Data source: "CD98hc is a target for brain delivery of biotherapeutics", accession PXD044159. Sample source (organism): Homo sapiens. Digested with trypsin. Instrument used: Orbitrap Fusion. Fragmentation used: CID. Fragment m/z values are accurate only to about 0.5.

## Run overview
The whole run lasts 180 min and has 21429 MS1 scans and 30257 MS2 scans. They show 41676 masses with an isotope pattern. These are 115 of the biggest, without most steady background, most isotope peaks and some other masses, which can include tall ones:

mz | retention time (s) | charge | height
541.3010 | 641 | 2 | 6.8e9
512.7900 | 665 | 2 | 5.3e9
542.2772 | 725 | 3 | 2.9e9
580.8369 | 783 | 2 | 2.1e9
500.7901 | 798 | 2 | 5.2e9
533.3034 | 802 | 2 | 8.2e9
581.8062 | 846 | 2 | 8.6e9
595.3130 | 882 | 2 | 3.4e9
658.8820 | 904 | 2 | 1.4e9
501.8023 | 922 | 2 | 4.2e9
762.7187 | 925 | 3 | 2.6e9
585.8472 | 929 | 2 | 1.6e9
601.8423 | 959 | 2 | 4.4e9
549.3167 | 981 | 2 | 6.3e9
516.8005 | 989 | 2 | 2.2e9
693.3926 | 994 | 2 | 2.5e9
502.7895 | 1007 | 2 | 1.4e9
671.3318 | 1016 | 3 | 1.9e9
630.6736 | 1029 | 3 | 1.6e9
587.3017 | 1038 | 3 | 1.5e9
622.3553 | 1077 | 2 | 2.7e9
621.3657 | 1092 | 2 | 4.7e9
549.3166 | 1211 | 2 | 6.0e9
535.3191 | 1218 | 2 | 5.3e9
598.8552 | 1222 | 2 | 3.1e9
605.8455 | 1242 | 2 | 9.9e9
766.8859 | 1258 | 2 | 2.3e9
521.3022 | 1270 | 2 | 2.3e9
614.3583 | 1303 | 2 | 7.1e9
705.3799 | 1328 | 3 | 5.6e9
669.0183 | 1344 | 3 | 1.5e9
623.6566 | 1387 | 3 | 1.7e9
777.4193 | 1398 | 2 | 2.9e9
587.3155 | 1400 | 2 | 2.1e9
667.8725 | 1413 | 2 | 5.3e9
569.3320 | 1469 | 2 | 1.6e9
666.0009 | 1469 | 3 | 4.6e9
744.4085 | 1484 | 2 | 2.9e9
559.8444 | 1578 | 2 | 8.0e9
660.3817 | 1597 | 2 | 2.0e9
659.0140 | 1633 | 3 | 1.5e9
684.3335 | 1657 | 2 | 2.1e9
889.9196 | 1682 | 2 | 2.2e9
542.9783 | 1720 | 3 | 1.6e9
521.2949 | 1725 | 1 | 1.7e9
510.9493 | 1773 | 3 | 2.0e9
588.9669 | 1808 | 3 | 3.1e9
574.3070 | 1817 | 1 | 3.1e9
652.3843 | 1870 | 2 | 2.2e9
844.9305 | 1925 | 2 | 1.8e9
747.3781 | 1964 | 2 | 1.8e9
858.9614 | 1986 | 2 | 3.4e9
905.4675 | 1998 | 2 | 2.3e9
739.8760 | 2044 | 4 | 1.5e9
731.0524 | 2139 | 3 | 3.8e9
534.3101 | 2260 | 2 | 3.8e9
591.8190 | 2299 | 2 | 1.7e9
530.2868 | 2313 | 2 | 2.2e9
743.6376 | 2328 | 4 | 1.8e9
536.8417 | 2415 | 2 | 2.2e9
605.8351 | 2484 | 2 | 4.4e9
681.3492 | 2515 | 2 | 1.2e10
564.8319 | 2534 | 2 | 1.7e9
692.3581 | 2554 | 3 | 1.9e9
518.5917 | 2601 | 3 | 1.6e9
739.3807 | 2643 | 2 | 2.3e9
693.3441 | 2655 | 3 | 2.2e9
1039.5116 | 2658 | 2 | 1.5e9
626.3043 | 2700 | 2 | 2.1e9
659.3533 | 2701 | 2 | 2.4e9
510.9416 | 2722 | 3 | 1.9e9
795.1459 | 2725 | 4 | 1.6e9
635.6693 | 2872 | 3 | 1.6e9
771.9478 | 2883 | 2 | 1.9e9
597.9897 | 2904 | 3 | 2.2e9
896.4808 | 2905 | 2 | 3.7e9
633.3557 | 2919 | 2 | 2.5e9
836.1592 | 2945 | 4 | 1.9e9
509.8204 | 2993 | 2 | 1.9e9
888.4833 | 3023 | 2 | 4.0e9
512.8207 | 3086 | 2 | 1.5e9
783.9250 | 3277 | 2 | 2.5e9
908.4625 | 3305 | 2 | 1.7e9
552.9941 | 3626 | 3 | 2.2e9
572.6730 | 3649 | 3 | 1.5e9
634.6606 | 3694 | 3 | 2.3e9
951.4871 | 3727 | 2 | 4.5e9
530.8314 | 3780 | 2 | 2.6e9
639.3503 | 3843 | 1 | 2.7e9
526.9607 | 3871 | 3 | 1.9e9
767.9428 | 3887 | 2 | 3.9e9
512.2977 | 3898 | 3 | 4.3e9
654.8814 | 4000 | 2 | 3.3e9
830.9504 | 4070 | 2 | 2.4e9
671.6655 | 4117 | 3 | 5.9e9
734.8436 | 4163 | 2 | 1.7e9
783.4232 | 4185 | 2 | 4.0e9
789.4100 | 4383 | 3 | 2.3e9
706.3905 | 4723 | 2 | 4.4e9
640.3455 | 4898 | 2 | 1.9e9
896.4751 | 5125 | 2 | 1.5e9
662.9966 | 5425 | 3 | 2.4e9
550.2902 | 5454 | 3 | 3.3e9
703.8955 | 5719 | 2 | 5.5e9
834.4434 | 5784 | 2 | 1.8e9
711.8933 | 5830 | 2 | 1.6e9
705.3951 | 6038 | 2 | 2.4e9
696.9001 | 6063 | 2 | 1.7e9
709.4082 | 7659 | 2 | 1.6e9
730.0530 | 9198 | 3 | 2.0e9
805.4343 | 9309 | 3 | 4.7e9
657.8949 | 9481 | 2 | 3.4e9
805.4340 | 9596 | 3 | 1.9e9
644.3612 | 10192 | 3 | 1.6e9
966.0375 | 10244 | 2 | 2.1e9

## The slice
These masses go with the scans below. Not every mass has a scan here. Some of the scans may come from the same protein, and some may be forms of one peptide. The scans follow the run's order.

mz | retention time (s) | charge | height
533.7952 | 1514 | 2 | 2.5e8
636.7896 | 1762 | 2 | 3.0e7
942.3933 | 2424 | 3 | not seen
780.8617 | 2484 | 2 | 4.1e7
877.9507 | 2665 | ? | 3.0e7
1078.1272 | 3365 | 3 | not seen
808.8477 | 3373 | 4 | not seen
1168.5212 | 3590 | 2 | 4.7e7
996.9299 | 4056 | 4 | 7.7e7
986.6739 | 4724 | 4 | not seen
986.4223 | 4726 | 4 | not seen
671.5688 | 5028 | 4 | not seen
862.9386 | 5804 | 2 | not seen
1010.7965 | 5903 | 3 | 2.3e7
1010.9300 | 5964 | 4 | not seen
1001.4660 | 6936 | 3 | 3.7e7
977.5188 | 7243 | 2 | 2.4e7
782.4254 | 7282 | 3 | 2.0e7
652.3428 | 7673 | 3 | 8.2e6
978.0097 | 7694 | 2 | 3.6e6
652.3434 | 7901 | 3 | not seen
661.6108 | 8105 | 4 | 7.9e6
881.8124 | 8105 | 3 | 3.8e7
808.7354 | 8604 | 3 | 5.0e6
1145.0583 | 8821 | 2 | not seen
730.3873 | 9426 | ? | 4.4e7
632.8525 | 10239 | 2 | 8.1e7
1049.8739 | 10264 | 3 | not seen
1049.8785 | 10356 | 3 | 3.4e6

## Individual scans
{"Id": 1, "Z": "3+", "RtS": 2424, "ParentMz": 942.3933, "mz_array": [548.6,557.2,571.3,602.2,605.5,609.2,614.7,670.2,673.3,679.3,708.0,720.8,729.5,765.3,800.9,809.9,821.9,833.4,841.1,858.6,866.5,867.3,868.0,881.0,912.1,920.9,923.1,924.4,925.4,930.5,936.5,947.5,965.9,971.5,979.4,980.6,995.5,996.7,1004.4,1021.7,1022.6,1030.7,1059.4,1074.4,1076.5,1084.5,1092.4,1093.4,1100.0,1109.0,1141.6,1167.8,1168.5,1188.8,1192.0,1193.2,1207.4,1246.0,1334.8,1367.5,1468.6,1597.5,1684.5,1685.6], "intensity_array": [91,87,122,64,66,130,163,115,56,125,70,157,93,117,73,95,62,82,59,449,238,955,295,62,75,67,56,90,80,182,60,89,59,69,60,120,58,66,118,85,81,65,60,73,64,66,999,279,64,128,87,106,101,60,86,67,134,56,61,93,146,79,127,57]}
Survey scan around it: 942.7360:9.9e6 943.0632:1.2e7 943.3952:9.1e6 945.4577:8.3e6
Assignments: 609.2 (y4+) | 765.3 (y6+ +GV) | 866.5 (y7+ +T) | 995.5 (y8+ +E) | 1092.4 (y9+ +P) | 1207.4 (y10+ +D) | 1367.5 (y11+ +C[Carbamidomethyl]) | 1468.6 (y12+ +T) | 1597.5 (y13+ +E) | 1684.5 (y14+ +S) | 996.7 (y17++ +NGH) | 673.3 (b4+) | 833.4 (b5+ +C[Carbamidomethyl]) | 947.5 (b6+ +N) | 1004.4 (b7+ +G) | 1141.6 (b8+ +H) | 571.3 (b8++) | 614.7 (b9++ +S) | 679.3 (b10++ +E) | 809.9 (b12++ +TC[Carbamidomethyl]) | 867.3 (b13++ +D) | 980.6 (b15++ +PE) | 1059.4 (b17++ +TG) | 1109.0 (b18++ +V) | 1188.8 (b19++ +C[Carbamidomethyl]) | 1246.0 (b20++ +N) | 1074.4 (y9-H2O+) | 930.5 (b6-NH3+) | 720.8 (b11-H2O++) | 800.9 (b12-H2O++) | 858.6 (b13-H2O++) | 971.5 (b15-H2O++) | 1100.0 (b18-H2O++) | 936.5 (precursor-H2O+++) | 1093.4 (y9+ iso1) | 1685.6 (y14+ iso1)
Call: [TMT6plex]-VLC[Carbamidomethyl]AC[Carbamidomethyl]NGHSETC[Carbamidomethyl]DPETGVC[Carbamidomethyl]NC[Carbamidomethyl]R
Est. probability: 99%
Not ruled out: none
Source protein: Laminin subunit gamma-1 (LAMC1, P11047)

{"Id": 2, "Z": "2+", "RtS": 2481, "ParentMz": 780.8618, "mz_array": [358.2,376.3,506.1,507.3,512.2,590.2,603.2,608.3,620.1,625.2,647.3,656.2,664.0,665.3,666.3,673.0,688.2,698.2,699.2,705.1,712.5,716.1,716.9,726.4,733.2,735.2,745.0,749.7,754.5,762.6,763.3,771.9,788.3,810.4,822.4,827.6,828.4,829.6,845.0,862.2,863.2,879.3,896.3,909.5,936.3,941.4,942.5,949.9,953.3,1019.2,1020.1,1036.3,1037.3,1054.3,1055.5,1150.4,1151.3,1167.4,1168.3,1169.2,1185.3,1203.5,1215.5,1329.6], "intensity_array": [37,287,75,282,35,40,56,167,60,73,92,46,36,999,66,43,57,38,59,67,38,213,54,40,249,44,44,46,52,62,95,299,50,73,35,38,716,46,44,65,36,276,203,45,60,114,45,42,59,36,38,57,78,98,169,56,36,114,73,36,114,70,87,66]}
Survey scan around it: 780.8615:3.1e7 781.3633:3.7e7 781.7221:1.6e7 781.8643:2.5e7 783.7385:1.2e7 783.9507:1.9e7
Assignments: 376.3 (y1+ +K[TMT6plex]) | 507.3 (y2+ +M) | 608.3 (y3+ +T) | 665.3 (y4+ +G) | 828.4 (y5+ +Y) | 941.4 (y6+ +L) | 1055.5 (y7+ +N) | 1215.5 (y8+ +C[Carbamidomethyl]) | 1329.6 (y9+ +N) | 506.1 (b4+) | 620.1 (b5+ +N) | 733.2 (b6+ +L) | 896.3 (b7+ +Y) | 953.3 (b8+ +G) | 1054.3 (b9+ +T) | 1185.3 (b10+ +M) | 647.3 (y4-H2O+) | 810.4 (y5-H2O+) | 603.2 (b5-NH3+) | 716.1 (b6-NH3+) | 879.3 (b7-NH3+) | 936.3 (b8-NH3+) | 1036.3 (b9-H2O+) | 1037.3 (b9-NH3+) | 1167.4 (b10-H2O+) | 771.9 (precursor-H2O++) | 666.3 (y4+ iso1) | 829.6 (y5+ iso1) | 942.5 (y6+ iso1)
Call: AC[Carbamidomethyl]NC[Carbamidomethyl]NLYGTMK[TMT6plex]
Est. probability: 99%
Not ruled out: none
Source protein: Laminin subunit gamma-1 (LAMC1, P11047)

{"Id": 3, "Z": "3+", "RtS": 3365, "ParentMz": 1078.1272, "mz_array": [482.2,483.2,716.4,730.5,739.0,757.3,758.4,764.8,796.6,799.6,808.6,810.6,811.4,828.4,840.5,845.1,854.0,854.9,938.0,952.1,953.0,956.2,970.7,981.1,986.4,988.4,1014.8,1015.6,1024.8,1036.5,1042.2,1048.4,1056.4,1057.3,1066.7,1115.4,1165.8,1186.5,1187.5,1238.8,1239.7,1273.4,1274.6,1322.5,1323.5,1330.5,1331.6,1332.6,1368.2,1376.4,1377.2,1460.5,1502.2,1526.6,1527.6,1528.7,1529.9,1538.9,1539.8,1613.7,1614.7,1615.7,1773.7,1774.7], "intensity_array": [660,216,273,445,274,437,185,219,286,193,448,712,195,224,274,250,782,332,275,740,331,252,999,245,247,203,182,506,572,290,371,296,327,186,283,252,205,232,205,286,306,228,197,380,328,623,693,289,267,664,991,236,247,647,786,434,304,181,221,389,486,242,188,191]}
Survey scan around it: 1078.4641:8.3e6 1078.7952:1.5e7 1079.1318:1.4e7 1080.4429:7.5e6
Assignments: 482.2 (y4+) | 986.4 (y8+) | 1186.5 (y10+ +LS) | 1273.4 (y11+ +S) | 1330.5 (y12+ +G) | 1526.6 (y14+ +PV) | 1613.7 (y15+ +S) | 1773.7 (y16+ +C[Carbamidomethyl]) | 956.2 (y17++ +H) | 828.4 (b6+) | 988.4 (b7+ +C[Carbamidomethyl]) | 1322.5 (b10+ +SSC[Carbamidomethyl]) | 730.5 (b11++ +H) | 810.6 (b12++ +C[Carbamidomethyl]) | 854.0 (b13++ +S) | 952.1 (b15++ +PV) | 1376.4 (b23++) | 1529.9 (b26++ +SYG) | 757.3 (b5+ or y6+) | 1115.4 (b19-NH3++ or b19-H2O++) | 1238.8 (b21++ or y22++) | 483.2 (y4+ iso1) | 1187.5 (y10+ iso1) | 1274.6 (y11+ iso1) | 1323.5 (b10+ iso1) | 1614.7 (y15+ iso1) | 1774.7 (y16+ iso1)
Call: [TMT6plex]-LGNNEAC[Carbamidomethyl]SSC[Carbamidomethyl]HC[Carbamidomethyl]SPVGSLSTQC[Carbamidomethyl]DSYGR
Est. probability: 99%
Not ruled out: none
Source protein: Laminin subunit gamma-1 (LAMC1, P11047)

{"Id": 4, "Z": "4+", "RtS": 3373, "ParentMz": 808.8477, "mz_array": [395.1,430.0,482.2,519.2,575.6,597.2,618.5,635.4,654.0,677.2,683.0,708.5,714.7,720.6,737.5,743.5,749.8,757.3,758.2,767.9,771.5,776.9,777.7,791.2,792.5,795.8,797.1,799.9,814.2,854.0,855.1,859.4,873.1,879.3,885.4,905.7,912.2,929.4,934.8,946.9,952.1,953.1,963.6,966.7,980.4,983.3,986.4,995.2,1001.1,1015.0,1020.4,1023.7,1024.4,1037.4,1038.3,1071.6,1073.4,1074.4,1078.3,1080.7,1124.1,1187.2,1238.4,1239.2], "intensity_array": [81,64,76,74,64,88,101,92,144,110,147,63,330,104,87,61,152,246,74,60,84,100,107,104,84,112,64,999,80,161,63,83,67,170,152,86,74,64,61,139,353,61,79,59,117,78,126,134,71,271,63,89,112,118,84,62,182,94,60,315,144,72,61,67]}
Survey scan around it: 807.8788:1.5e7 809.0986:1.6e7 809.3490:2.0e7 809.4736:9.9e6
The same neutral mass as scan 3, in a different charge state and at about the same time. The peaks in common include that scan's b13++, b15++, y4+ and y8+.
Assignments: 395.1 (y3+ +YGR) | 482.2 (y4+ +S) | 597.2 (y5+ +D) | 757.3 (y6+ +C[Carbamidomethyl]) | 885.4 (y7+ +Q) | 986.4 (y8+ +T) | 1073.4 (y9+ +S) | 854.0 (b13++) | 952.1 (b15++ +PV) | 980.4 (b16++ +G) | 1024.4 (b17++ +S) | 1080.7 (b18++ +L) | 1124.1 (b19++ +S) | 1015.0 (b17-H2O++) | 758.2 (y6+ iso1) | 1074.4 (y9+ iso1)
Call: [TMT6plex]-LGNNEAC[Carbamidomethyl]SSC[Carbamidomethyl]HC[Carbamidomethyl]SPVGSLSTQC[Carbamidomethyl]DSYGR
Est. probability: 99%
Not ruled out: none
Source protein: Laminin subunit gamma-1 (LAMC1, P11047)

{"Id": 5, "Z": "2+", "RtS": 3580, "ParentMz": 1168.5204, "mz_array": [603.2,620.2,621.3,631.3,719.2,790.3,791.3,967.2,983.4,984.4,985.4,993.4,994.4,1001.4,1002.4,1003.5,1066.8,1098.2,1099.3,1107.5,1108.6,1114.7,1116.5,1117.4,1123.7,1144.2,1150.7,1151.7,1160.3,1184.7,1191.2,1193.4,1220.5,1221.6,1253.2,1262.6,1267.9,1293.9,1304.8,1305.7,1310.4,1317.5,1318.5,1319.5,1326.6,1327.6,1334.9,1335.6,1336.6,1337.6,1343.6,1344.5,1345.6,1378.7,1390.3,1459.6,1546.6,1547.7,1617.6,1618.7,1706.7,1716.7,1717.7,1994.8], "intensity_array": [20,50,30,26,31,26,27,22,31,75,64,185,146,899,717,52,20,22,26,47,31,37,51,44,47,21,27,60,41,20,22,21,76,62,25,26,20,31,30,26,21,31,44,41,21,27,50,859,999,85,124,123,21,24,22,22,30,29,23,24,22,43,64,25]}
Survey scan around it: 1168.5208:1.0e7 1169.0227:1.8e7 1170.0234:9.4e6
Assignments: 620.2 (y5+) | 719.2 (y6+ +V) | 790.3 (y7+ +A) | 1001.4 (y9+ +PN) | 1116.5 (y10+ +D) | 1343.6 (y12+ +NI) | 631.3 (b3+ +[TMT6plex]-LC[Carbamidomethyl]Q) | 791.3 (b4+ +C[Carbamidomethyl]) | 993.4 (b6+ +SD) | 1107.5 (b7+ +N) | 1220.5 (b8+ +I) | 1335.6 (b9+ +D) | 1546.6 (b11+ +PN) | 1617.6 (b12+ +A) | 1716.7 (b13+ +V) | 983.4 (y9-H2O+) | 984.4 (y9-NH3+) | 1099.3 (y10-NH3+) | 1326.6 (y12-NH3+) | 1317.5 (b9-H2O+) | 1318.5 (b9-NH3+) | 994.4 (b6+ iso1) | 1002.4 (y9+ iso1) | 1108.6 (b7+ iso1) | 1117.4 (y10+ iso1) | 1221.6 (b8+ iso1) | 1319.5 (b9-NH3+ iso1) | 1344.5 (y12+ iso1) | 1547.7 (b11+ iso1) | 1618.7 (b12+ iso1)
Call: [TMT6plex]-LC[Carbamidomethyl]QC[Carbamidomethyl]SDNIDPNAVGNC[Carbamidomethyl]NR
Est. probability: 99%
Not ruled out: none
Source protein: Laminin subunit gamma-1 (LAMC1, P11047)

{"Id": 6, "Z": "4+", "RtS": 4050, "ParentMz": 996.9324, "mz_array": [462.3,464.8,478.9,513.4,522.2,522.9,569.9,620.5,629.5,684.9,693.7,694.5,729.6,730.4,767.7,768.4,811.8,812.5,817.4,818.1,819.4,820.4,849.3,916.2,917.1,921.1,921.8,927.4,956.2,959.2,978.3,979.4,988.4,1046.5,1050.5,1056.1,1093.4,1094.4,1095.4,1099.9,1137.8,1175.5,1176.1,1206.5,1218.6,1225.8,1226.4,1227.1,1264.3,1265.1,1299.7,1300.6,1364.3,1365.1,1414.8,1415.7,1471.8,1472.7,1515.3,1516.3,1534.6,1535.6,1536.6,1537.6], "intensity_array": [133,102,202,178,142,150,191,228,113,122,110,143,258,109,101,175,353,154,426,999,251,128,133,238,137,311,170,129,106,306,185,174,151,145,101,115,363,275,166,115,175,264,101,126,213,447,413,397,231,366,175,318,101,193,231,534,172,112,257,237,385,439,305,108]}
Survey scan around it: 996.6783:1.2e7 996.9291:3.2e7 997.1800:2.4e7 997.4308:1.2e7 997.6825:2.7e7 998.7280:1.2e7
Assignments: 462.3 (y4+) | 849.3 (y7+ +C[Carbamidomethyl]NI) | 978.3 (y8+ +E) | 1093.4 (y9+ +D) | 1206.5 (y10+ +I) | 1534.6 (y14+) | 767.7 (y14++) | 1264.3 (y22++) | 1299.7 (y23++ +A) | 1364.3 (y24++ +E) | 1414.8 (y25++ +T) | 819.4 (b5+) | 478.9 (b6++ +H) | 522.2 (b7++ +S) | 629.5 (b9++ +LT) | 693.7 (b10++ +E) | 729.6 (b11++ +A) | 916.2 (b14++ +GC[Carbamidomethyl]R) | 1225.8 (b19++) | 817.4 (b19+++) | 820.4 (b5+ iso1) | 1094.4 (y9+ iso1) | 1535.6 (y14+ iso1)
Call: [TMT6plex]-C[Carbamidomethyl]QPGFHSLTEAGC[Carbamidomethyl]RPC[Carbamidomethyl]SC[Carbamidomethyl]DPSGSIDEC[Carbamidomethyl]NIETGR isolated at M+1
Est. probability: 90%
Not ruled out: none
Source protein: Laminin subunit gamma-1 (LAMC1, P11047)

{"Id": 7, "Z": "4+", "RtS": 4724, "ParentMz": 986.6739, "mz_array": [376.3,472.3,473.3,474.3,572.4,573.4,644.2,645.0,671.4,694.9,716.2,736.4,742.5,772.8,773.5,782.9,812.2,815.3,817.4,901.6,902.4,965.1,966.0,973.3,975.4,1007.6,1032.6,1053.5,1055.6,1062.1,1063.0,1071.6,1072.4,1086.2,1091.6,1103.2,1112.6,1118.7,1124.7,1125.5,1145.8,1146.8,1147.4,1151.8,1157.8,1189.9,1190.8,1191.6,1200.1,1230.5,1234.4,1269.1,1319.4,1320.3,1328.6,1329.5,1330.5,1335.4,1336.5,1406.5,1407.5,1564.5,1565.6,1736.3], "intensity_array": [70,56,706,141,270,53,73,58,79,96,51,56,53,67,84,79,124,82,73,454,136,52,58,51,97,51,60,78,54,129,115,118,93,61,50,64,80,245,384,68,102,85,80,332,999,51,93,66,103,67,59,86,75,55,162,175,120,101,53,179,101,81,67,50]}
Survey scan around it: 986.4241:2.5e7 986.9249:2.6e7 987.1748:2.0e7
Assignments: 376.3 (y1+ +K[TMT6plex]) | 473.3 (y2+ +P) | 572.4 (y3+ +V) | 671.4 (y4+ +V) | 742.5 (y5+ +A) | 772.8 (y13++) | 901.6 (y15++ +PC[Carbamidomethyl]) | 1103.2 (y18++ +DC[Carbamidomethyl]Q) | 1189.9 (y20++ +SS) | 1269.1 (y22++ +GT) | 812.2 (b5+) | 975.4 (b6+ +Y) | 1147.4 (b8+ +GD) | 1234.4 (b9+ +S) | 1335.4 (b10+ +T) | 1406.5 (b11+ +A) | 1564.5 (b13+ +GT) | 1007.6 (b17++) | 1071.6 (b18++ +Q) | 1200.1 (b20++ +PC[Carbamidomethyl]) | 1328.6 (b22++ +PC[Carbamidomethyl]) | 1319.4 (b22-H2O++) | 474.3 (y2+ iso1) | 573.4 (y3+ iso1) | 1336.5 (b10+ iso1) | 1407.5 (b11+ iso1) | 1565.6 (b13+ iso1)
Call: [TMT6plex]-C[Carbamidomethyl]SDGYYGDSTAGTSSDC[Carbamidomethyl]QPC[Carbamidomethyl]PC[Carbamidomethyl]PGGSSC[Carbamidomethyl]AVVPK[TMT6plex] isolated at M+1
Est. probability: 90%
Not ruled out: none
Source protein: Laminin subunit gamma-1 (LAMC1, P11047)

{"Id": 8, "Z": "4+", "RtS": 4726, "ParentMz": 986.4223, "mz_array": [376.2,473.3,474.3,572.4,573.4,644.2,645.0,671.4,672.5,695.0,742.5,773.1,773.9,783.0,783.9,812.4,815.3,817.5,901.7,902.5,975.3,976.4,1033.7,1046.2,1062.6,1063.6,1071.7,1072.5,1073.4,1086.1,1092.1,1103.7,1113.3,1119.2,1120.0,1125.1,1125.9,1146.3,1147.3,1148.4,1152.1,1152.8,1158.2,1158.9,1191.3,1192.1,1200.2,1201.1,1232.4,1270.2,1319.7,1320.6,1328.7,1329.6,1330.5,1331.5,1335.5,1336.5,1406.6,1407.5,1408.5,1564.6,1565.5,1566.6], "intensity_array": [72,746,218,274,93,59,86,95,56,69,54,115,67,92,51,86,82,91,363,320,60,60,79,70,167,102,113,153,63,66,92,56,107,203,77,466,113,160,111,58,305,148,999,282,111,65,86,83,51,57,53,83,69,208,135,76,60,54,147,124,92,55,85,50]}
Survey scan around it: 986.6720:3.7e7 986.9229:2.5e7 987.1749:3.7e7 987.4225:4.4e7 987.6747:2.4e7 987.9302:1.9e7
Assignments: 376.2 (y1+ +K[TMT6plex]) | 473.3 (y2+ +P) | 572.4 (y3+ +V) | 671.4 (y4+ +V) | 742.5 (y5+ +A) | 902.5 (y6+ +C[Carbamidomethyl]) | 773.1 (y13++) | 901.7 (y15++ +PC[Carbamidomethyl]) | 1146.3 (y19++) | 812.4 (b5+) | 975.3 (b6+ +Y) | 1335.5 (b10+) | 1406.6 (b11+ +A) | 1564.6 (b13+ +GT) | 783.0 (b13++) | 1071.7 (b18++) | 1200.2 (b20++ +PC[Carbamidomethyl]) | 1328.7 (b22++ +PC[Carbamidomethyl]) | 1062.6 (b18-H2O++) | 474.3 (y2+ iso1) | 573.4 (y3+ iso1) | 1336.5 (b10+ iso1) | 1407.5 (b11+ iso1)
Call: [TMT6plex]-C[Carbamidomethyl]SDGYYGDSTAGTSSDC[Carbamidomethyl]QPC[Carbamidomethyl]PC[Carbamidomethyl]PGGSSC[Carbamidomethyl]AVVPK[TMT6plex]
Est. probability: 99%
Not ruled out: none
Source protein: Laminin subunit gamma-1 (LAMC1, P11047)

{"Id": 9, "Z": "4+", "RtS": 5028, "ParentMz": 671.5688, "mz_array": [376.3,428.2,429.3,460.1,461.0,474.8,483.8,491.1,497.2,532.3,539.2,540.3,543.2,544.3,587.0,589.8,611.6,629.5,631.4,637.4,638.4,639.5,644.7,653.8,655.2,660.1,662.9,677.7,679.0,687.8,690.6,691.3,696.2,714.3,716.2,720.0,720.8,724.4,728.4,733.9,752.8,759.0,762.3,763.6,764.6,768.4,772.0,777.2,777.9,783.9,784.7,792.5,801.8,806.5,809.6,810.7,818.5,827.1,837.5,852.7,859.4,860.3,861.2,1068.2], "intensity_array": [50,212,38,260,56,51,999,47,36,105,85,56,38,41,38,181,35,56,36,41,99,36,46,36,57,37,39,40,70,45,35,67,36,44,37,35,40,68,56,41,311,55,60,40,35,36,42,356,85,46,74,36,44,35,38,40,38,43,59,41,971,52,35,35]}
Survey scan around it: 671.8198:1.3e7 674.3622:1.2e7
Assignments: 428.2 (y4+) | 589.8 (b7++) | 859.4 (b12++) | 752.8 (b17+++) | 483.8 (y13+++ or y9++) | 532.3 (b6++ or y10-H2O++) | 429.3 (y4+ iso1)
Call: [TMT6plex]-RC[Carbamidomethyl]ELC[Carbamidomethyl]DDGYFGDPLGRN[Deamidated]GPVR
Est. probability: 40%
Not ruled out: none
Source protein: Laminin subunit gamma-1 (LAMC1, P11047), if the peptide is right

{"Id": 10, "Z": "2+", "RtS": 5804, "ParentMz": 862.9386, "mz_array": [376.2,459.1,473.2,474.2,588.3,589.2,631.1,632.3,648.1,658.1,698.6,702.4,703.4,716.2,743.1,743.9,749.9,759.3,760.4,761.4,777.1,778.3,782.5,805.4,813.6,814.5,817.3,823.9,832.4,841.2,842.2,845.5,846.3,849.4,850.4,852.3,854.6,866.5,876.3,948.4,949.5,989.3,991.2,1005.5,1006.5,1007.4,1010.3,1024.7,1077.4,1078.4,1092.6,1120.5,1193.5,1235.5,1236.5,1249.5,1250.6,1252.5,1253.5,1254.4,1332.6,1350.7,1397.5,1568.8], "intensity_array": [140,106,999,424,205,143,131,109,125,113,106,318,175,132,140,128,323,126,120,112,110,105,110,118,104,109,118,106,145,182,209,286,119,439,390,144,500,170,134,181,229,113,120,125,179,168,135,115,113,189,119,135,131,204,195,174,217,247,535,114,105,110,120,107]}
Assignments: 376.2 (y1+ +K[TMT6plex]) | 473.2 (y2+ +P) | 588.3 (y3+ +D) | 702.4 (y4+ +N) | 849.4 (y5+ +F) | 948.4 (y6+ +V) | 1077.4 (y7+ +E) | 1249.5 (y9+ +GD) | 648.1 (b6+) | 876.3 (b8+ +EV) | 1252.5 (b11+ +FND) | 832.4 (y5-NH3+) | 459.1 (b4-NH3+) | 631.1 (b6-NH3+) | 759.3 (b7-H2O+) | 1005.5 (b9-H2O+) | 1120.5 (b10-NH3+) | 1235.5 (b11-NH3+) | 474.2 (y2+ iso1) | 703.4 (y4+ iso1) | 1236.5 (b11-NH3+ iso1)
Call: LNTFGDEVFNDPK[TMT6plex]
Est. probability: 99%
Not ruled out: none
Source protein: Laminin subunit gamma-1 (LAMC1, P11047)

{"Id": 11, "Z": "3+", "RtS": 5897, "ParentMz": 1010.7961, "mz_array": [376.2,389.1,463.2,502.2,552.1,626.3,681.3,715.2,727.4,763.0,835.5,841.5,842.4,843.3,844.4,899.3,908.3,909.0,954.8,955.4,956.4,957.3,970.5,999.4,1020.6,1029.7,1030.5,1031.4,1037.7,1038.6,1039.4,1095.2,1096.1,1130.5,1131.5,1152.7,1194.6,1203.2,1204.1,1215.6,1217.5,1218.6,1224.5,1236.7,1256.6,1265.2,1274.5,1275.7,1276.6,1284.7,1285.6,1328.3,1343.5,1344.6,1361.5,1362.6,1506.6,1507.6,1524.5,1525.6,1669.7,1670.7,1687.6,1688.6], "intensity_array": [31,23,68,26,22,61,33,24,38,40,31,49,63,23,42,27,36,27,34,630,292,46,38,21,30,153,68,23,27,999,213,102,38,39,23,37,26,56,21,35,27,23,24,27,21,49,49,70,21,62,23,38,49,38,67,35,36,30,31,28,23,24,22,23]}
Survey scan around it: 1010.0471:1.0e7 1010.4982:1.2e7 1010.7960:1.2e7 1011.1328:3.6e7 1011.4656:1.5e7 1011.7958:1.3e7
Assignments: 376.2 (y1+ +K[TMT6plex]) | 463.2 (y2+ +S) | 626.3 (y3+ +Y) | 727.4 (y4+ +T) | 841.5 (y5+ +N) | 970.5 (y6+ +E) | 1130.5 (y7+ +C[Carbamidomethyl]) | 1217.5 (y8+ +S) | 1274.5 (y9+ +G) | 1361.5 (y10+ +S) | 681.3 (y10++) | 1524.5 (y11+ +Y) | 763.0 (y11++) | 1687.6 (y12+ +Y) | 844.4 (y12++) | 908.3 (y13++ +Q) | 1038.6 (y15++ +PY) | 1095.2 (y16++ +I) | 1236.7 (y18++ +PW) | 1265.2 (y19++ +G) | 502.2 (b4+) | 842.4 (b7+ +GPW) | 955.4 (b8+ +I) | 1215.6 (b10+ +PY) | 1506.6 (b12+ +QY) | 1669.7 (b13+ +Y) | 1152.7 (b19++) | 1284.7 (b21++ +TY) | 1029.7 (y15-H2O++) | 843.3 (b7+ iso1) | 956.4 (b8+ iso1) | 1131.5 (y7+ iso1) | 1218.6 (y8+ iso1) | 1362.6 (y10+ iso1) | 1525.6 (y11+ iso1) | 1688.6 (y12+ iso1)
Call: TREDGPWIPYQYYSGSC[Carbamidomethyl]ENTYSK[TMT6plex]
Est. probability: 99%
Not ruled out: none
Source protein: Laminin subunit gamma-1 (LAMC1, P11047)

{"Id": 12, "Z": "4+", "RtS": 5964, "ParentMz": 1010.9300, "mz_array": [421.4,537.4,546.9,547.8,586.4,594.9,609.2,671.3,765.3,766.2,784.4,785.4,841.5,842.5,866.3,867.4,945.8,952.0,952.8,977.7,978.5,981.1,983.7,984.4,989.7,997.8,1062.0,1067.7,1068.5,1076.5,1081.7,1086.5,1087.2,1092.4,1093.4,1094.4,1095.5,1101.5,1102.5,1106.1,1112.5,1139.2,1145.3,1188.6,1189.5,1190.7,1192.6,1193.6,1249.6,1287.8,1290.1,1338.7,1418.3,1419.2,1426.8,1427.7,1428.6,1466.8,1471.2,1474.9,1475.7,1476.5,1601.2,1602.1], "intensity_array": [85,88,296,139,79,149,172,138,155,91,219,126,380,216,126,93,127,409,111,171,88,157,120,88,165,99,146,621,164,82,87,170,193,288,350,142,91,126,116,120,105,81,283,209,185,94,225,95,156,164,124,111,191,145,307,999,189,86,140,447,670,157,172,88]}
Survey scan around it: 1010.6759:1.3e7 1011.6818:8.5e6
Compared with scan 1, this peptide measures about 1215.53 Da heavier. Shared peaks include scan 1's y4+, y6+, y7+ and y9+. Shifted by that mass, divided by the ion's charge: scan 1's b13++ to 1474.9 (b24++ here).
Assignments: 609.2 (y4+) | 765.3 (y6+ +GV) | 866.3 (y7+ +T) | 1092.4 (y9+ +PE) | 546.9 (y9++) | 1112.5 (y19++) | 1192.6 (y20++ +C[Carbamidomethyl]) | 1426.8 (y24++) | 952.0 (y24+++) | 1067.7 (y27+++ +PYS) | 671.3 (b4+) | 784.4 (b5+ +L) | 841.5 (b6+ +G) | 1101.5 (b8+ +PY) | 1188.6 (b9+ +S) | 1474.9 (b24++) | 766.2 (y6+ iso1) | 785.4 (b5+ iso1) | 842.5 (b6+ iso1) | 1189.5 (b9+ iso1)
Call: [TMT6plex]-ETPNLGPYSPC[Carbamidomethyl]VLC[Carbamidomethyl]AC[Carbamidomethyl]NGHSETC[Carbamidomethyl]DPETGVC[Carbamidomethyl]NC[Carbamidomethyl]R
Est. probability: 90%
Not ruled out: none
Source protein: Laminin subunit gamma-1 (LAMC1, P11047)

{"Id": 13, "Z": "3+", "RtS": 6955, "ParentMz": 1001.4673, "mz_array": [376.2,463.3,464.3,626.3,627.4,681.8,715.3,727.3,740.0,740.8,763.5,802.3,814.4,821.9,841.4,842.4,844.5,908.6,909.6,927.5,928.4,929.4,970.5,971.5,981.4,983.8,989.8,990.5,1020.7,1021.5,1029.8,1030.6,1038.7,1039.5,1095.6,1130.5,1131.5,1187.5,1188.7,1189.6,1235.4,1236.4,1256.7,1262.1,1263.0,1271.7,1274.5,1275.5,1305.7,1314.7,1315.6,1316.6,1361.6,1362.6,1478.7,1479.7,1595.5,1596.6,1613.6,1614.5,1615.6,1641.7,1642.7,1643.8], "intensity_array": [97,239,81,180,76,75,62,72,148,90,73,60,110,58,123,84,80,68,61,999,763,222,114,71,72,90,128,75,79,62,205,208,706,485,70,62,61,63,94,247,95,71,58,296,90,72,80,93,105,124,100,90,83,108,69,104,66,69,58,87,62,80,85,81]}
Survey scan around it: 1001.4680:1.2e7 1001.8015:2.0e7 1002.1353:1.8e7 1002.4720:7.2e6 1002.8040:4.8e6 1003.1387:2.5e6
Relative to scan 11, the neutral mass is about 27.99 Da lighter. Shared peaks include that scan's y5+, y6+, y7+, y9+, y10+, y12++, y13++ and y15++. Shifted by that mass: scan 11's b7+ to 814.4 (b5+ here), b8+ to 927.5 (b6+ here), b10+ to 1187.5 (b8+ here), b12+ to 1478.7 (b10+ here), b13+ to 1641.7 (b11+ here).
Assignments: 376.2 (y1+ +K[TMT6plex]) | 463.3 (y2+ +S) | 626.3 (y3+ +Y) | 727.3 (y4+ +T) | 841.4 (y5+ +N) | 970.5 (y6+ +E) | 1130.5 (y7+ +C[Carbamidomethyl]) | 1274.5 (y9+ +GS) | 1361.6 (y10+ +S) | 844.5 (y12++ +YY) | 908.6 (y13++ +Q) | 989.8 (y14++ +Y) | 1038.7 (y15++ +P) | 814.4 (b5+) | 927.5 (b6+ +I) | 1187.5 (b8+ +PY) | 1478.7 (b10+ +QY) | 740.0 (b10++) | 1641.7 (b11+ +Y) | 464.3 (y2+ iso1) | 627.4 (y3+ iso1) | 842.4 (y5+ iso1) | 971.5 (y6+ iso1) | 1642.7 (b11+ iso1)
Call: [TMT6plex]-EDGPWIPYQYYSGSC[Carbamidomethyl]ENTYSK[TMT6plex]
Est. probability: 99%
Not ruled out: none
Source protein: Laminin subunit gamma-1 (LAMC1, P11047)

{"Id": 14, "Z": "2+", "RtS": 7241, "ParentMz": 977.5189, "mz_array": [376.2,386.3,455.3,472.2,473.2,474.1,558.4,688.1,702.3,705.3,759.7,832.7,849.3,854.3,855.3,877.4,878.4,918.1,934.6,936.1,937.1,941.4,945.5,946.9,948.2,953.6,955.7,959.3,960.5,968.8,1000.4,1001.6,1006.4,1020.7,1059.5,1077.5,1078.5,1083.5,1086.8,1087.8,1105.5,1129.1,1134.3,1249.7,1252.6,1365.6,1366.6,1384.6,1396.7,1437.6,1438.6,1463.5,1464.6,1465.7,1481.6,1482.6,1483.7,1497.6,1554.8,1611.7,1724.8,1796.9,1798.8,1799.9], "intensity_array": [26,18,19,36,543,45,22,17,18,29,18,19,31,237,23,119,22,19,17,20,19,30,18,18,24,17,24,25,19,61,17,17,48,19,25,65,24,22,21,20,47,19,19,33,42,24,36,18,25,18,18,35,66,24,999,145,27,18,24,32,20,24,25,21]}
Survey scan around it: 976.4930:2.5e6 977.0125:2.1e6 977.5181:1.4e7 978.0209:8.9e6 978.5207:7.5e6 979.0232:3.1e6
Compared with scan 10, this peptide measures about 229.16 Da heavier. Recurring here: scan 10's y1+, y2+, y4+ and y9+. Shifted by that mass: scan 10's b6+ to 877.4, b8+ to 1105.5, b11+ to 1481.6.
Assignments: 376.2 (y1+ +K[TMT6plex]) | 473.2 (y2+ +P) | 702.3 (y4+ +ND) | 1249.7 (y9+) | 1396.7 (y10+ +F) | 1611.7 (y12+ +NT) | 558.4 (b3+ +[TMT6plex]-LNT) | 705.3 (b4+ +F) | 877.4 (b6+ +GD) | 1006.4 (b7+ +E) | 1105.5 (b8+ +V) | 1252.6 (b9+ +F) | 1366.6 (b10+ +N) | 1481.6 (b11+ +D) | 1059.5 (y7-H2O+) | 1463.5 (b11-H2O+) | 1464.6 (b11-NH3+) | 474.1 (y2+ iso1) | 878.4 (b6+ iso1) | 1465.7 (b11-NH3+ iso1) | 1482.6 (b11+ iso1)
Call: [TMT6plex]-LNTFGDEVFNDPK[TMT6plex]
Est. probability: 99%
Not ruled out: none
Source protein: Laminin subunit gamma-1 (LAMC1, P11047)

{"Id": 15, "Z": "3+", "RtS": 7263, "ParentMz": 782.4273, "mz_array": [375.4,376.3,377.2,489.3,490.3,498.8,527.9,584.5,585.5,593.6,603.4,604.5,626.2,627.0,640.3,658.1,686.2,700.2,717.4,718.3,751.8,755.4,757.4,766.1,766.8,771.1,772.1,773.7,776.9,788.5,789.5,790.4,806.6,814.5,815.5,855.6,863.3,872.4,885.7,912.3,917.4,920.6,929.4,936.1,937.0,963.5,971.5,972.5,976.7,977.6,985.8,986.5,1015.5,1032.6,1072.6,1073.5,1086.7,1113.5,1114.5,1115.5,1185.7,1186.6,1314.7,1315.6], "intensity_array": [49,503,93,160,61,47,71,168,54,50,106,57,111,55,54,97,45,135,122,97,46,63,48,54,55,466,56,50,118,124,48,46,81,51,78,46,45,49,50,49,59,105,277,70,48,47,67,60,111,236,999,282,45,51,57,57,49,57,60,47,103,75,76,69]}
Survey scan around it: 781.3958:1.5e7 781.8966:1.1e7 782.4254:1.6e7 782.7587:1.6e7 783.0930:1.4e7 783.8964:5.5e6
Assignments: 376.3 (y1+ +K[TMT6plex]) | 489.3 (y2+ +I) | 603.4 (y3+ +N) | 717.4 (y4+ +N) | 788.5 (y5+ +A) | 640.3 (b4+) | 755.4 (b5+ +D) | 971.5 (b7+ +SE) | 1072.6 (b8+ +T) | 1185.7 (b9+ +L) | 1314.7 (b10+ +E) | 658.1 (b10++) | 929.4 (b15++) | 985.8 (b16++ +I) | 584.5 (b9-H2O++) | 976.7 (b16-H2O++) | 377.2 (y1+ iso1) | 490.3 (y2+ iso1) | 789.5 (y5+ iso1) | 1186.6 (b9+ iso1) | 1315.6 (b10+ iso1)
Call: [TMT6plex]-LSPLDSETLENEANNIK[TMT6plex]
Est. probability: 99%
Not ruled out: none
Source protein: Laminin subunit gamma-1 (LAMC1, P11047)

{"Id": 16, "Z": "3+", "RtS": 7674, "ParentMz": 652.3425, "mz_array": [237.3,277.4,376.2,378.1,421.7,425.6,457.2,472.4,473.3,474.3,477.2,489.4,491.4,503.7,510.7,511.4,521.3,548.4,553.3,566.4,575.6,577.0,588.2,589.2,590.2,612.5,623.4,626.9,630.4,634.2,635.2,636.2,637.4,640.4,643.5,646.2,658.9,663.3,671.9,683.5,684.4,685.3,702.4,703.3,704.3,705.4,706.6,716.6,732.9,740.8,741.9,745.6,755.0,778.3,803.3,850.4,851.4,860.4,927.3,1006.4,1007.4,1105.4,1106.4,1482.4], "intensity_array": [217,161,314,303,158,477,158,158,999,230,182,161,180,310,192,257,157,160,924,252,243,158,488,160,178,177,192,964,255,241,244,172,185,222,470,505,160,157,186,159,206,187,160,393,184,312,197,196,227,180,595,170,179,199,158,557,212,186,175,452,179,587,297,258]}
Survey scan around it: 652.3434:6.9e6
Relative to scan 14, the neutral mass is about 0.98 Da heavier. The peaks in common include scan 14's b4+, b7+, b8+, y1+ and y2+.
Assignments: 376.2 (y1+ +K[TMT6plex]) | 473.3 (y2+ +P) | 237.3 (y2++) | 588.2 (y3+ +D) | 703.3 (y4+ +N[Deamidated]) | 850.4 (y5+ +F) | 425.6 (y5++) | 457.2 (b2+ +[TMT6plex]-LN) | 705.4 (b4+ +TF) | 1006.4 (b7+ +GDE) | 503.7 (b7++) | 1105.4 (b8+ +V) | 553.3 (b8++) | 626.9 (b9++ +F) | 684.4 (b10++ +N[Deamidated]) | 741.9 (b11++ +D) | 740.8 (y11-H2O++) | 860.4 (b6-NH3+) | 732.9 (b11-H2O++) | 646.2 (precursor-H2O+++) | 474.3 (y2+ iso1) | 589.2 (y3+ iso1) | 704.3 (y4+ iso1) | 851.4 (y5+ iso1) | 1007.4 (b7+ iso1) | 1106.4 (b8+ iso1)
Call: [TMT6plex]-LNTFGDEVFN[Deamidated]DPK[TMT6plex]
Est. probability: 98%
Not ruled out: none
Source protein: Laminin subunit gamma-1 (LAMC1, P11047)

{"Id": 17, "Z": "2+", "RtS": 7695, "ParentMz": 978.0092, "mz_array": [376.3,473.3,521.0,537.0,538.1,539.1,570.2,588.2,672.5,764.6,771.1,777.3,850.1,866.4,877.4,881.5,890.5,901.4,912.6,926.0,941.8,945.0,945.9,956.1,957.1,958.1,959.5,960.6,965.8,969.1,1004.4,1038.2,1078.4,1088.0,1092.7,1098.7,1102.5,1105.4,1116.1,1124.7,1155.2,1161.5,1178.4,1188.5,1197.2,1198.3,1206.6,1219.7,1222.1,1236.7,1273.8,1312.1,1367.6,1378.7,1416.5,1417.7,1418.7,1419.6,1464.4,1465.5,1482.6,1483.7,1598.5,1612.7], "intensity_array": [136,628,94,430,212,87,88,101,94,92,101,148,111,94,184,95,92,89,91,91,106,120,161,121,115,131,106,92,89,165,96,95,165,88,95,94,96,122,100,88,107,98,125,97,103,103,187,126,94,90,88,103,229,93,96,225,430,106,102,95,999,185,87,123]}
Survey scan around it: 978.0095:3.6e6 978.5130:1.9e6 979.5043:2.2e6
Same neutral mass as scan 16, at another charge and at about the same time. Recurring here: scan 16's b8+, y1+, y2+ and y3+.
Assignments: 376.3 (y1+ +K[TMT6plex]) | 473.3 (y2+ +P) | 588.2 (y3+ +D) | 1078.4 (y7+) | 1612.7 (y12+) | 877.4 (b6+) | 1105.4 (b8+ +EV) | 1367.6 (b10+ +FN[Deamidated]) | 1482.6 (b11+ +D) | 570.2 (y3-H2O+) | 969.1 (precursor-H2O++) | 1483.7 (b11+ iso1)
Call: [TMT6plex]-LNTFGDEVFN[Deamidated]DPK[TMT6plex]
Est. probability: 98%
Not ruled out: none
Source protein: Laminin subunit gamma-1 (LAMC1, P11047)

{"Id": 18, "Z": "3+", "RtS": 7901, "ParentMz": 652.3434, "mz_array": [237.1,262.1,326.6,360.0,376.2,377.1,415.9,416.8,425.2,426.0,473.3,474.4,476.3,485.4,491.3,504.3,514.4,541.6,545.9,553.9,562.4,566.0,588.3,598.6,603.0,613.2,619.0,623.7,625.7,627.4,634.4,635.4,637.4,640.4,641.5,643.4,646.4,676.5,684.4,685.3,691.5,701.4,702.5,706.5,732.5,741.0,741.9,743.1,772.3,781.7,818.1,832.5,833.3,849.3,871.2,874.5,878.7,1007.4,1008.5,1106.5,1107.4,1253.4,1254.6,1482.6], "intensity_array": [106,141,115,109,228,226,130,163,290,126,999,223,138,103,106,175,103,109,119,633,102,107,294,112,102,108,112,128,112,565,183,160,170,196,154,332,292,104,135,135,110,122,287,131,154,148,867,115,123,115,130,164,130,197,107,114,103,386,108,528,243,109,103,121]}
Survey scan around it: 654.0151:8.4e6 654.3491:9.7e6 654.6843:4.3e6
The same precursor as scan 16, but 4 min later. A modification may sit on another residue here, which would move the fragments between the two sites. Shared peaks include scan 16's b9++, b11++, y1+, y2+, y2++, y3+ and y5++.
Assignments: 376.2 (y1+ +K[TMT6plex]) | 473.3 (y2+ +P) | 237.1 (y2++) | 588.3 (y3+ +D) | 849.3 (y5+ +FN) | 425.2 (y5++) | 625.7 (y9++) | 1007.4 (b7+) | 504.3 (b7++) | 1106.5 (b8+ +V) | 553.9 (b8++) | 1253.4 (b9+ +F) | 627.4 (b9++) | 1482.6 (b11+ +ND) | 741.9 (b11++) | 685.3 (y4-NH3+) | 684.4 (b10++ or y4-H2O+) | 646.4 (precursor-H2O+++) | 474.4 (y2+ iso1) | 1008.5 (b7+ iso1) | 1107.4 (b8+ iso1) | 1254.6 (b9+ iso1)
Call: [TMT6plex]-LN[Deamidated]TFGDEVFNDPK[TMT6plex]
Est. probability: 90%
Not ruled out: none
Source protein: Laminin subunit gamma-1 (LAMC1, P11047)

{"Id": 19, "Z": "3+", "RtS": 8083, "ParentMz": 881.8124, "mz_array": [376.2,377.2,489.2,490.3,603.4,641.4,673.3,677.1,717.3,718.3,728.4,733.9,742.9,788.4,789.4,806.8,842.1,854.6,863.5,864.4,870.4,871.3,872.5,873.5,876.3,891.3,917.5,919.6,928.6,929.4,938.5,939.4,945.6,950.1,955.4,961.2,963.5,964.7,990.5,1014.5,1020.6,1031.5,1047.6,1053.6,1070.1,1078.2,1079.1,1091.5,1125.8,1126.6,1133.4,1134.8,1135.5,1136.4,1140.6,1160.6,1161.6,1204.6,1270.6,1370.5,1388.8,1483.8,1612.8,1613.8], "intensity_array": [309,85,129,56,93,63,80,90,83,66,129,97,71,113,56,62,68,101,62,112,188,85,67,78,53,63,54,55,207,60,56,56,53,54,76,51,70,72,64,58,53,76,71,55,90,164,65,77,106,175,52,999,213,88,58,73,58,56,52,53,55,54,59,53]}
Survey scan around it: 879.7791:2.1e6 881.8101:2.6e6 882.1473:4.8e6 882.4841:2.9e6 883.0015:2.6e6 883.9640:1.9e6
Compared with scan 15, this peptide measures about 298.16 Da heavier. Recurring here: that scan's y1+, y2+, y3+, y4+ and y5+. Shifted by that mass, divided by the ion's charge: that scan's b4+ to 938.5 (b7+ here), b5+ to 1053.6 (b8+ here), b9+ to 1483.8 (b12+ here), b10+ to 1612.8 (b13+ here), b10++ to 806.8 (b13++ here).
Assignments: 376.2 (y1+ +K[TMT6plex]) | 489.2 (y2+ +I) | 603.4 (y3+ +N) | 717.3 (y4+ +N) | 788.4 (y5+ +A) | 917.5 (y6+ +E) | 1031.5 (y7+ +N) | 1160.6 (y8+ +E) | 641.4 (b4+) | 728.4 (b5+ +S) | 938.5 (b7+ +PL) | 1053.6 (b8+ +D) | 1140.6 (b9+ +S) | 1483.8 (b12+ +ETL) | 1612.8 (b13+ +E) | 806.8 (b13++) | 864.4 (b14++ +N) | 928.6 (b15++ +E) | 1078.2 (b18++ +ANN) | 1134.8 (b19++ +I) | 1014.5 (y7-NH3+) | 677.1 (b11-H2O++) | 919.6 (b15-H2O++) | 377.2 (y1+ iso1) | 490.3 (y2+ iso1) | 789.4 (y5+ iso1) | 1161.6 (y8+ iso1) | 1613.8 (b13+ iso1)
Call: [TMT6plex]-VAQLSPLDSETLENEANNIK[TMT6plex]
Est. probability: 99%
Not ruled out: none
Source protein: Laminin subunit gamma-1 (LAMC1, P11047)

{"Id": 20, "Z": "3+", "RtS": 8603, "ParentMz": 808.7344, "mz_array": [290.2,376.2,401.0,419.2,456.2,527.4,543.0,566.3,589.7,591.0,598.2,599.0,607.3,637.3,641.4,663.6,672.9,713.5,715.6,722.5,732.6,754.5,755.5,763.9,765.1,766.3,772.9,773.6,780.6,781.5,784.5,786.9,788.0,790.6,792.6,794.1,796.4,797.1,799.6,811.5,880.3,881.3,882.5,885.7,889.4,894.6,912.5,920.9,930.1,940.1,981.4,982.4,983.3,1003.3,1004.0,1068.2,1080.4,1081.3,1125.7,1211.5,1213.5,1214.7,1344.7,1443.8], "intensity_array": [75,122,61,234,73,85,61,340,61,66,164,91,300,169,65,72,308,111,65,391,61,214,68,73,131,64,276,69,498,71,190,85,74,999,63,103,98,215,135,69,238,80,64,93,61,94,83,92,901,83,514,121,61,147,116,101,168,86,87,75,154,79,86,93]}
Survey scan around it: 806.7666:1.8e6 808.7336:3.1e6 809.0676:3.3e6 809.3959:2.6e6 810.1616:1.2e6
Assignments: 290.2 (y2+ +DR) | 419.2 (y3+ +E) | 566.3 (y4+ +F) | 637.3 (y5+ +A) | 880.3 (y7+ +DQ) | 981.4 (y8+ +T) | 1080.4 (y9+ +V) | 1211.5 (y10+ +M) | 456.2 (b2+ +[TMT6plex]-LI) | 527.4 (b3+ +A) | 641.4 (b4+ +N) | 754.5 (b5+ +L) | 811.5 (b6+ +G) | 912.5 (b7+ +T) | 1213.5 (b10+ +GDE) | 607.3 (b10++) | 1344.7 (b11+ +M) | 672.9 (b11++) | 1443.8 (b12+ +V) | 722.5 (b12++) | 772.9 (b13++ +T) | 930.1 (b16++ +DQA) | 1003.3 (b17++ +F) | 1068.2 (b18++ +E) | 1125.7 (b19++ +D) | 401.0 (y3-H2O+) | 713.5 (b12-H2O++) | 763.9 (b13-H2O++) | 885.7 (b15-H2O++) | 920.9 (b16-H2O++) | 598.2 (b10-H2O++ or y10-NH3++) | 894.6 (b15++ or b7-H2O+) | 755.5 (b5+ iso1) | 881.3 (y7+ iso1) | 982.4 (y8+ iso1) | 1081.3 (y9+ iso1) | 1214.7 (b10+ iso1)
Call: [TMT6plex]-LIANLGTGDEMVTDQAFEDR
Est. probability: 99%
Not ruled out: none
Source protein: Laminin subunit gamma-1 (LAMC1, P11047)

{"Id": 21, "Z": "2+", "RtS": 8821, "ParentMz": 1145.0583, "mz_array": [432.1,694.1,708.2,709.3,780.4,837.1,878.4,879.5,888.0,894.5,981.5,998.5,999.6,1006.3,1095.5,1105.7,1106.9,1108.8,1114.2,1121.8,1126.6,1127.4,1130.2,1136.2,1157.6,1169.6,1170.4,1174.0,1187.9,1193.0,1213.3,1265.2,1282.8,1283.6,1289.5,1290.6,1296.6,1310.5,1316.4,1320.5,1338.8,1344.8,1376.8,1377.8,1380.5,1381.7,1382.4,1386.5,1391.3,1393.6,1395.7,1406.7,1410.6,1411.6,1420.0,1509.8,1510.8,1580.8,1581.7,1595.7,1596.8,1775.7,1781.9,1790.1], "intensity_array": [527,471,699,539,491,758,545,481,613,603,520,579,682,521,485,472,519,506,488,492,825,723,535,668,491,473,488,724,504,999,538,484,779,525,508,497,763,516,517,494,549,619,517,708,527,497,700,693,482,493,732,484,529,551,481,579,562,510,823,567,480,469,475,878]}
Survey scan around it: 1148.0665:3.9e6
Assignments: 1296.6 (y10+) | 1395.7 (y11+ +V) | 1595.7 (y13+ +AE) | 894.5 (b6+) | 1580.8 (b12+) | 1136.2 (precursor-H2O++) | 1596.8 (y13+ iso1)
Call: [TMT6plex]-YTSIAEVQAQMEEEYLR
Est. probability: 90%
Not ruled out: none
Source protein: Striatin-interacting protein 1 (STRIP1, Q5VSL9)

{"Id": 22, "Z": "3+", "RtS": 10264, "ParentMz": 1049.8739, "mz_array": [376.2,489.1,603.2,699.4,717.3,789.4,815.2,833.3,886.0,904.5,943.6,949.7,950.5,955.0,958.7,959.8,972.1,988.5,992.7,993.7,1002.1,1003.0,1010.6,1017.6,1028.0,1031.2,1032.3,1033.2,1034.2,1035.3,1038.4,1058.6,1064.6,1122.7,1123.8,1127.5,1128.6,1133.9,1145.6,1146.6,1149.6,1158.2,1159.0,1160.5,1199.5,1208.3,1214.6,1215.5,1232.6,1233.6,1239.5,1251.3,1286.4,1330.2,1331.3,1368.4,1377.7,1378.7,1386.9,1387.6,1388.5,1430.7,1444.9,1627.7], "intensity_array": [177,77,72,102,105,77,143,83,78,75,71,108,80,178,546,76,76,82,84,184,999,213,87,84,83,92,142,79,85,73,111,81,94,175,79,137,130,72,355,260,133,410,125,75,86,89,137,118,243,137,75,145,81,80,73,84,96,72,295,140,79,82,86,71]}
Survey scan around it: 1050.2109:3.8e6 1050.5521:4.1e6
Compared with scan 19, this peptide measures about 504.18 Da heavier. Shared peaks include scan 19's y1+, y2+, y3+, y4+ and y8+. Moved by the same mass, divided by the ion's charge: that scan's b4+ to 1145.6 (b11+ here), b5+ to 1232.6 (b12+ here), b18++ to 1330.2 (b25++ here), b19++ to 1386.9 (b26++ here).
Assignments: 376.2 (y1+ +K[TMT6plex]) | 489.1 (y2+ +I) | 603.2 (y3+ +N) | 717.3 (y4+ +N) | 1160.5 (y8+) | 958.7 (y15++) | 1002.1 (y16++ +S) | 1058.6 (y17++ +L) | 1122.7 (y18++ +Q) | 1158.2 (y19++ +A) | 1251.3 (y21++ +SV) | 1368.4 (y23++ +YA) | 833.3 (b8+) | 904.5 (b9+ +A) | 1032.3 (b10+ +Q) | 1145.6 (b11+ +L) | 1232.6 (b12+ +S) | 1330.2 (b25++) | 1386.9 (b26++ +I) | 699.4 (y4-H2O+) | 949.7 (y15-H2O++) | 815.2 (b8-H2O+) | 1127.5 (b11-H2O+) | 1214.6 (b12-H2O+) | 1627.7 (b16-NH3+) | 1377.7 (b26-H2O++) | 1033.2 (b10+ iso1) | 1146.6 (b11+ iso1) | 1215.5 (b12-H2O+ iso1) | 1233.6 (b12+ iso1)
Call: AVEIYASVAQLSPLDSETLENEANNIK[TMT6plex]
Est. probability: 99%
Not ruled out: none
Source protein: Laminin subunit gamma-1 (LAMC1, P11047)

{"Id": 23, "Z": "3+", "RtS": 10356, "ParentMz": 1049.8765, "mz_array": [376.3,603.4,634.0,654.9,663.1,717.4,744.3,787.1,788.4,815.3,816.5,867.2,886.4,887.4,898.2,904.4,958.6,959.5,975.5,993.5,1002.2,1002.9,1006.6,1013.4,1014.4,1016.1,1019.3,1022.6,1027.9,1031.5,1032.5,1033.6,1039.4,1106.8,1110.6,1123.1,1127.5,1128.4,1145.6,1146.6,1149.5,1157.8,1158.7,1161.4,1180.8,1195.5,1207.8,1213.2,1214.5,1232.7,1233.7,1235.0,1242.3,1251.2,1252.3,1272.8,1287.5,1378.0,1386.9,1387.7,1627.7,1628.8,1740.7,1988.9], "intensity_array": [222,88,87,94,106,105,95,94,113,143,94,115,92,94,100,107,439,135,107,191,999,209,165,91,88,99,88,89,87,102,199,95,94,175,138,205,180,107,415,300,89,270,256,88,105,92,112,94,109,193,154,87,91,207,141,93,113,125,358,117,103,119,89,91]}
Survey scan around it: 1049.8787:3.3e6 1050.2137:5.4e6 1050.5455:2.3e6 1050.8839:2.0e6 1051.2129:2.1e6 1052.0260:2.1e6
The same precursor as scan 22, but 2 min later. Recurring here: that scan's b12+, b26++, y1+, y3+, y4+, y15++, y16++ and y21++.
Assignments: 376.3 (y1+ +K[TMT6plex]) | 603.4 (y3+ +NI) | 717.4 (y4+ +N) | 788.4 (y5+ +A) | 1031.5 (y7+ +NE) | 958.6 (y15++) | 1002.2 (y16++ +S) | 1207.8 (y20++) | 1251.2 (y21++ +S) | 904.4 (b9+) | 1032.5 (b10+ +Q) | 1145.6 (b11+ +L) | 1232.7 (b12+ +S) | 887.4 (b17++) | 1180.8 (b22++) | 1386.9 (b26++) | 1242.3 (y21-H2O++) | 886.4 (b9-H2O+) | 1033.6 (b10+ iso1) | 1146.6 (b11+ iso1) | 1233.7 (b12+ iso1)
Call: AVEIYASVAQLSPLDSETLENEANNIK[TMT6plex]
Est. probability: 90%
Not ruled out: none
Source protein: Laminin subunit gamma-1 (LAMC1, P11047)

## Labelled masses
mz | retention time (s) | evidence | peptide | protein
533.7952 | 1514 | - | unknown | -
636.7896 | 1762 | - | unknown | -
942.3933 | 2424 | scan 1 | [TMT6plex]-VLC[Carbamidomethyl]AC[Carbamidomethyl]NGHSETC[Carbamidomethyl]DPETGVC[Carbamidomethyl]NC[Carbamidomethyl]R | LAMC1
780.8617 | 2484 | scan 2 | AC[Carbamidomethyl]NC[Carbamidomethyl]NLYGTMK[TMT6plex] | LAMC1
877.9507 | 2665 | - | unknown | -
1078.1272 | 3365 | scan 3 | [TMT6plex]-LGNNEAC[Carbamidomethyl]SSC[Carbamidomethyl]HC[Carbamidomethyl]SPVGSLSTQC[Carbamidomethyl]DSYGR | LAMC1
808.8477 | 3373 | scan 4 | [TMT6plex]-LGNNEAC[Carbamidomethyl]SSC[Carbamidomethyl]HC[Carbamidomethyl]SPVGSLSTQC[Carbamidomethyl]DSYGR | LAMC1
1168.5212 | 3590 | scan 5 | [TMT6plex]-LC[Carbamidomethyl]QC[Carbamidomethyl]SDNIDPNAVGNC[Carbamidomethyl]NR | LAMC1
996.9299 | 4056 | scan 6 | [TMT6plex]-C[Carbamidomethyl]QPGFHSLTEAGC[Carbamidomethyl]RPC[Carbamidomethyl]SC[Carbamidomethyl]DPSGSIDEC[Carbamidomethyl]NIETGR isolated at M+1 | LAMC1
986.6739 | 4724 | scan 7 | [TMT6plex]-C[Carbamidomethyl]SDGYYGDSTAGTSSDC[Carbamidomethyl]QPC[Carbamidomethyl]PC[Carbamidomethyl]PGGSSC[Carbamidomethyl]AVVPK[TMT6plex] isolated at M+1 | LAMC1
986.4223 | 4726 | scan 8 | [TMT6plex]-C[Carbamidomethyl]SDGYYGDSTAGTSSDC[Carbamidomethyl]QPC[Carbamidomethyl]PC[Carbamidomethyl]PGGSSC[Carbamidomethyl]AVVPK[TMT6plex] | LAMC1
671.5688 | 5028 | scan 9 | [TMT6plex]-RC[Carbamidomethyl]ELC[Carbamidomethyl]DDGYFGDPLGRN[Deamidated]GPVR (only a guess) | LAMC1, if the peptide is right
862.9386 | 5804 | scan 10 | LNTFGDEVFNDPK[TMT6plex] | LAMC1
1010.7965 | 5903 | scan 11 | TREDGPWIPYQYYSGSC[Carbamidomethyl]ENTYSK[TMT6plex] | LAMC1
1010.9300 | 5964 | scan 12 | [TMT6plex]-ETPNLGPYSPC[Carbamidomethyl]VLC[Carbamidomethyl]AC[Carbamidomethyl]NGHSETC[Carbamidomethyl]DPETGVC[Carbamidomethyl]NC[Carbamidomethyl]R | LAMC1
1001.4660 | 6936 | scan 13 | [TMT6plex]-EDGPWIPYQYYSGSC[Carbamidomethyl]ENTYSK[TMT6plex] | LAMC1
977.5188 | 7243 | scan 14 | [TMT6plex]-LNTFGDEVFNDPK[TMT6plex] | LAMC1
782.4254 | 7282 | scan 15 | [TMT6plex]-LSPLDSETLENEANNIK[TMT6plex] | LAMC1
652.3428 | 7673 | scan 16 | [TMT6plex]-LNTFGDEVFN[Deamidated]DPK[TMT6plex] | LAMC1
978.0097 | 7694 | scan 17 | [TMT6plex]-LNTFGDEVFN[Deamidated]DPK[TMT6plex] | LAMC1
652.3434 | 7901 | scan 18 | [TMT6plex]-LN[Deamidated]TFGDEVFNDPK[TMT6plex] | LAMC1
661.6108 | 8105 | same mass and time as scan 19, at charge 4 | [TMT6plex]-VAQLSPLDSETLENEANNIK[TMT6plex] | LAMC1
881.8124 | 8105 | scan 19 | [TMT6plex]-VAQLSPLDSETLENEANNIK[TMT6plex] | LAMC1
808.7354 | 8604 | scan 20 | [TMT6plex]-LIANLGTGDEMVTDQAFEDR | LAMC1
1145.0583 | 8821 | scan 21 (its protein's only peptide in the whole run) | [TMT6plex]-YTSIAEVQAQMEEEYLR | STRIP1 (rests on one peptide)
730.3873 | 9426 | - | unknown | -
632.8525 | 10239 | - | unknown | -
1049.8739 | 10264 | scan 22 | AVEIYASVAQLSPLDSETLENEANNIK[TMT6plex] | LAMC1
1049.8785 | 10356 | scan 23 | AVEIYASVAQLSPLDSETLENEANNIK[TMT6plex] | LAMC1

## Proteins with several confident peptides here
- Scans 1, 2, 3, 4, 5, 6, 7, 8, 10, 11, 12, 13, 14, 15, 16, 17, 18, 19, 20, 22 and 23: 14 peptides of Laminin subunit gamma-1 (LAMC1, P11047). These scans cover residues 166-188, 256-268, 389-415, 430-462, 711-743, 754-786, 827-844, 883-893, 1055-1074 and 1264-1290 of its 1609 residues. Scan 9 may belong here too.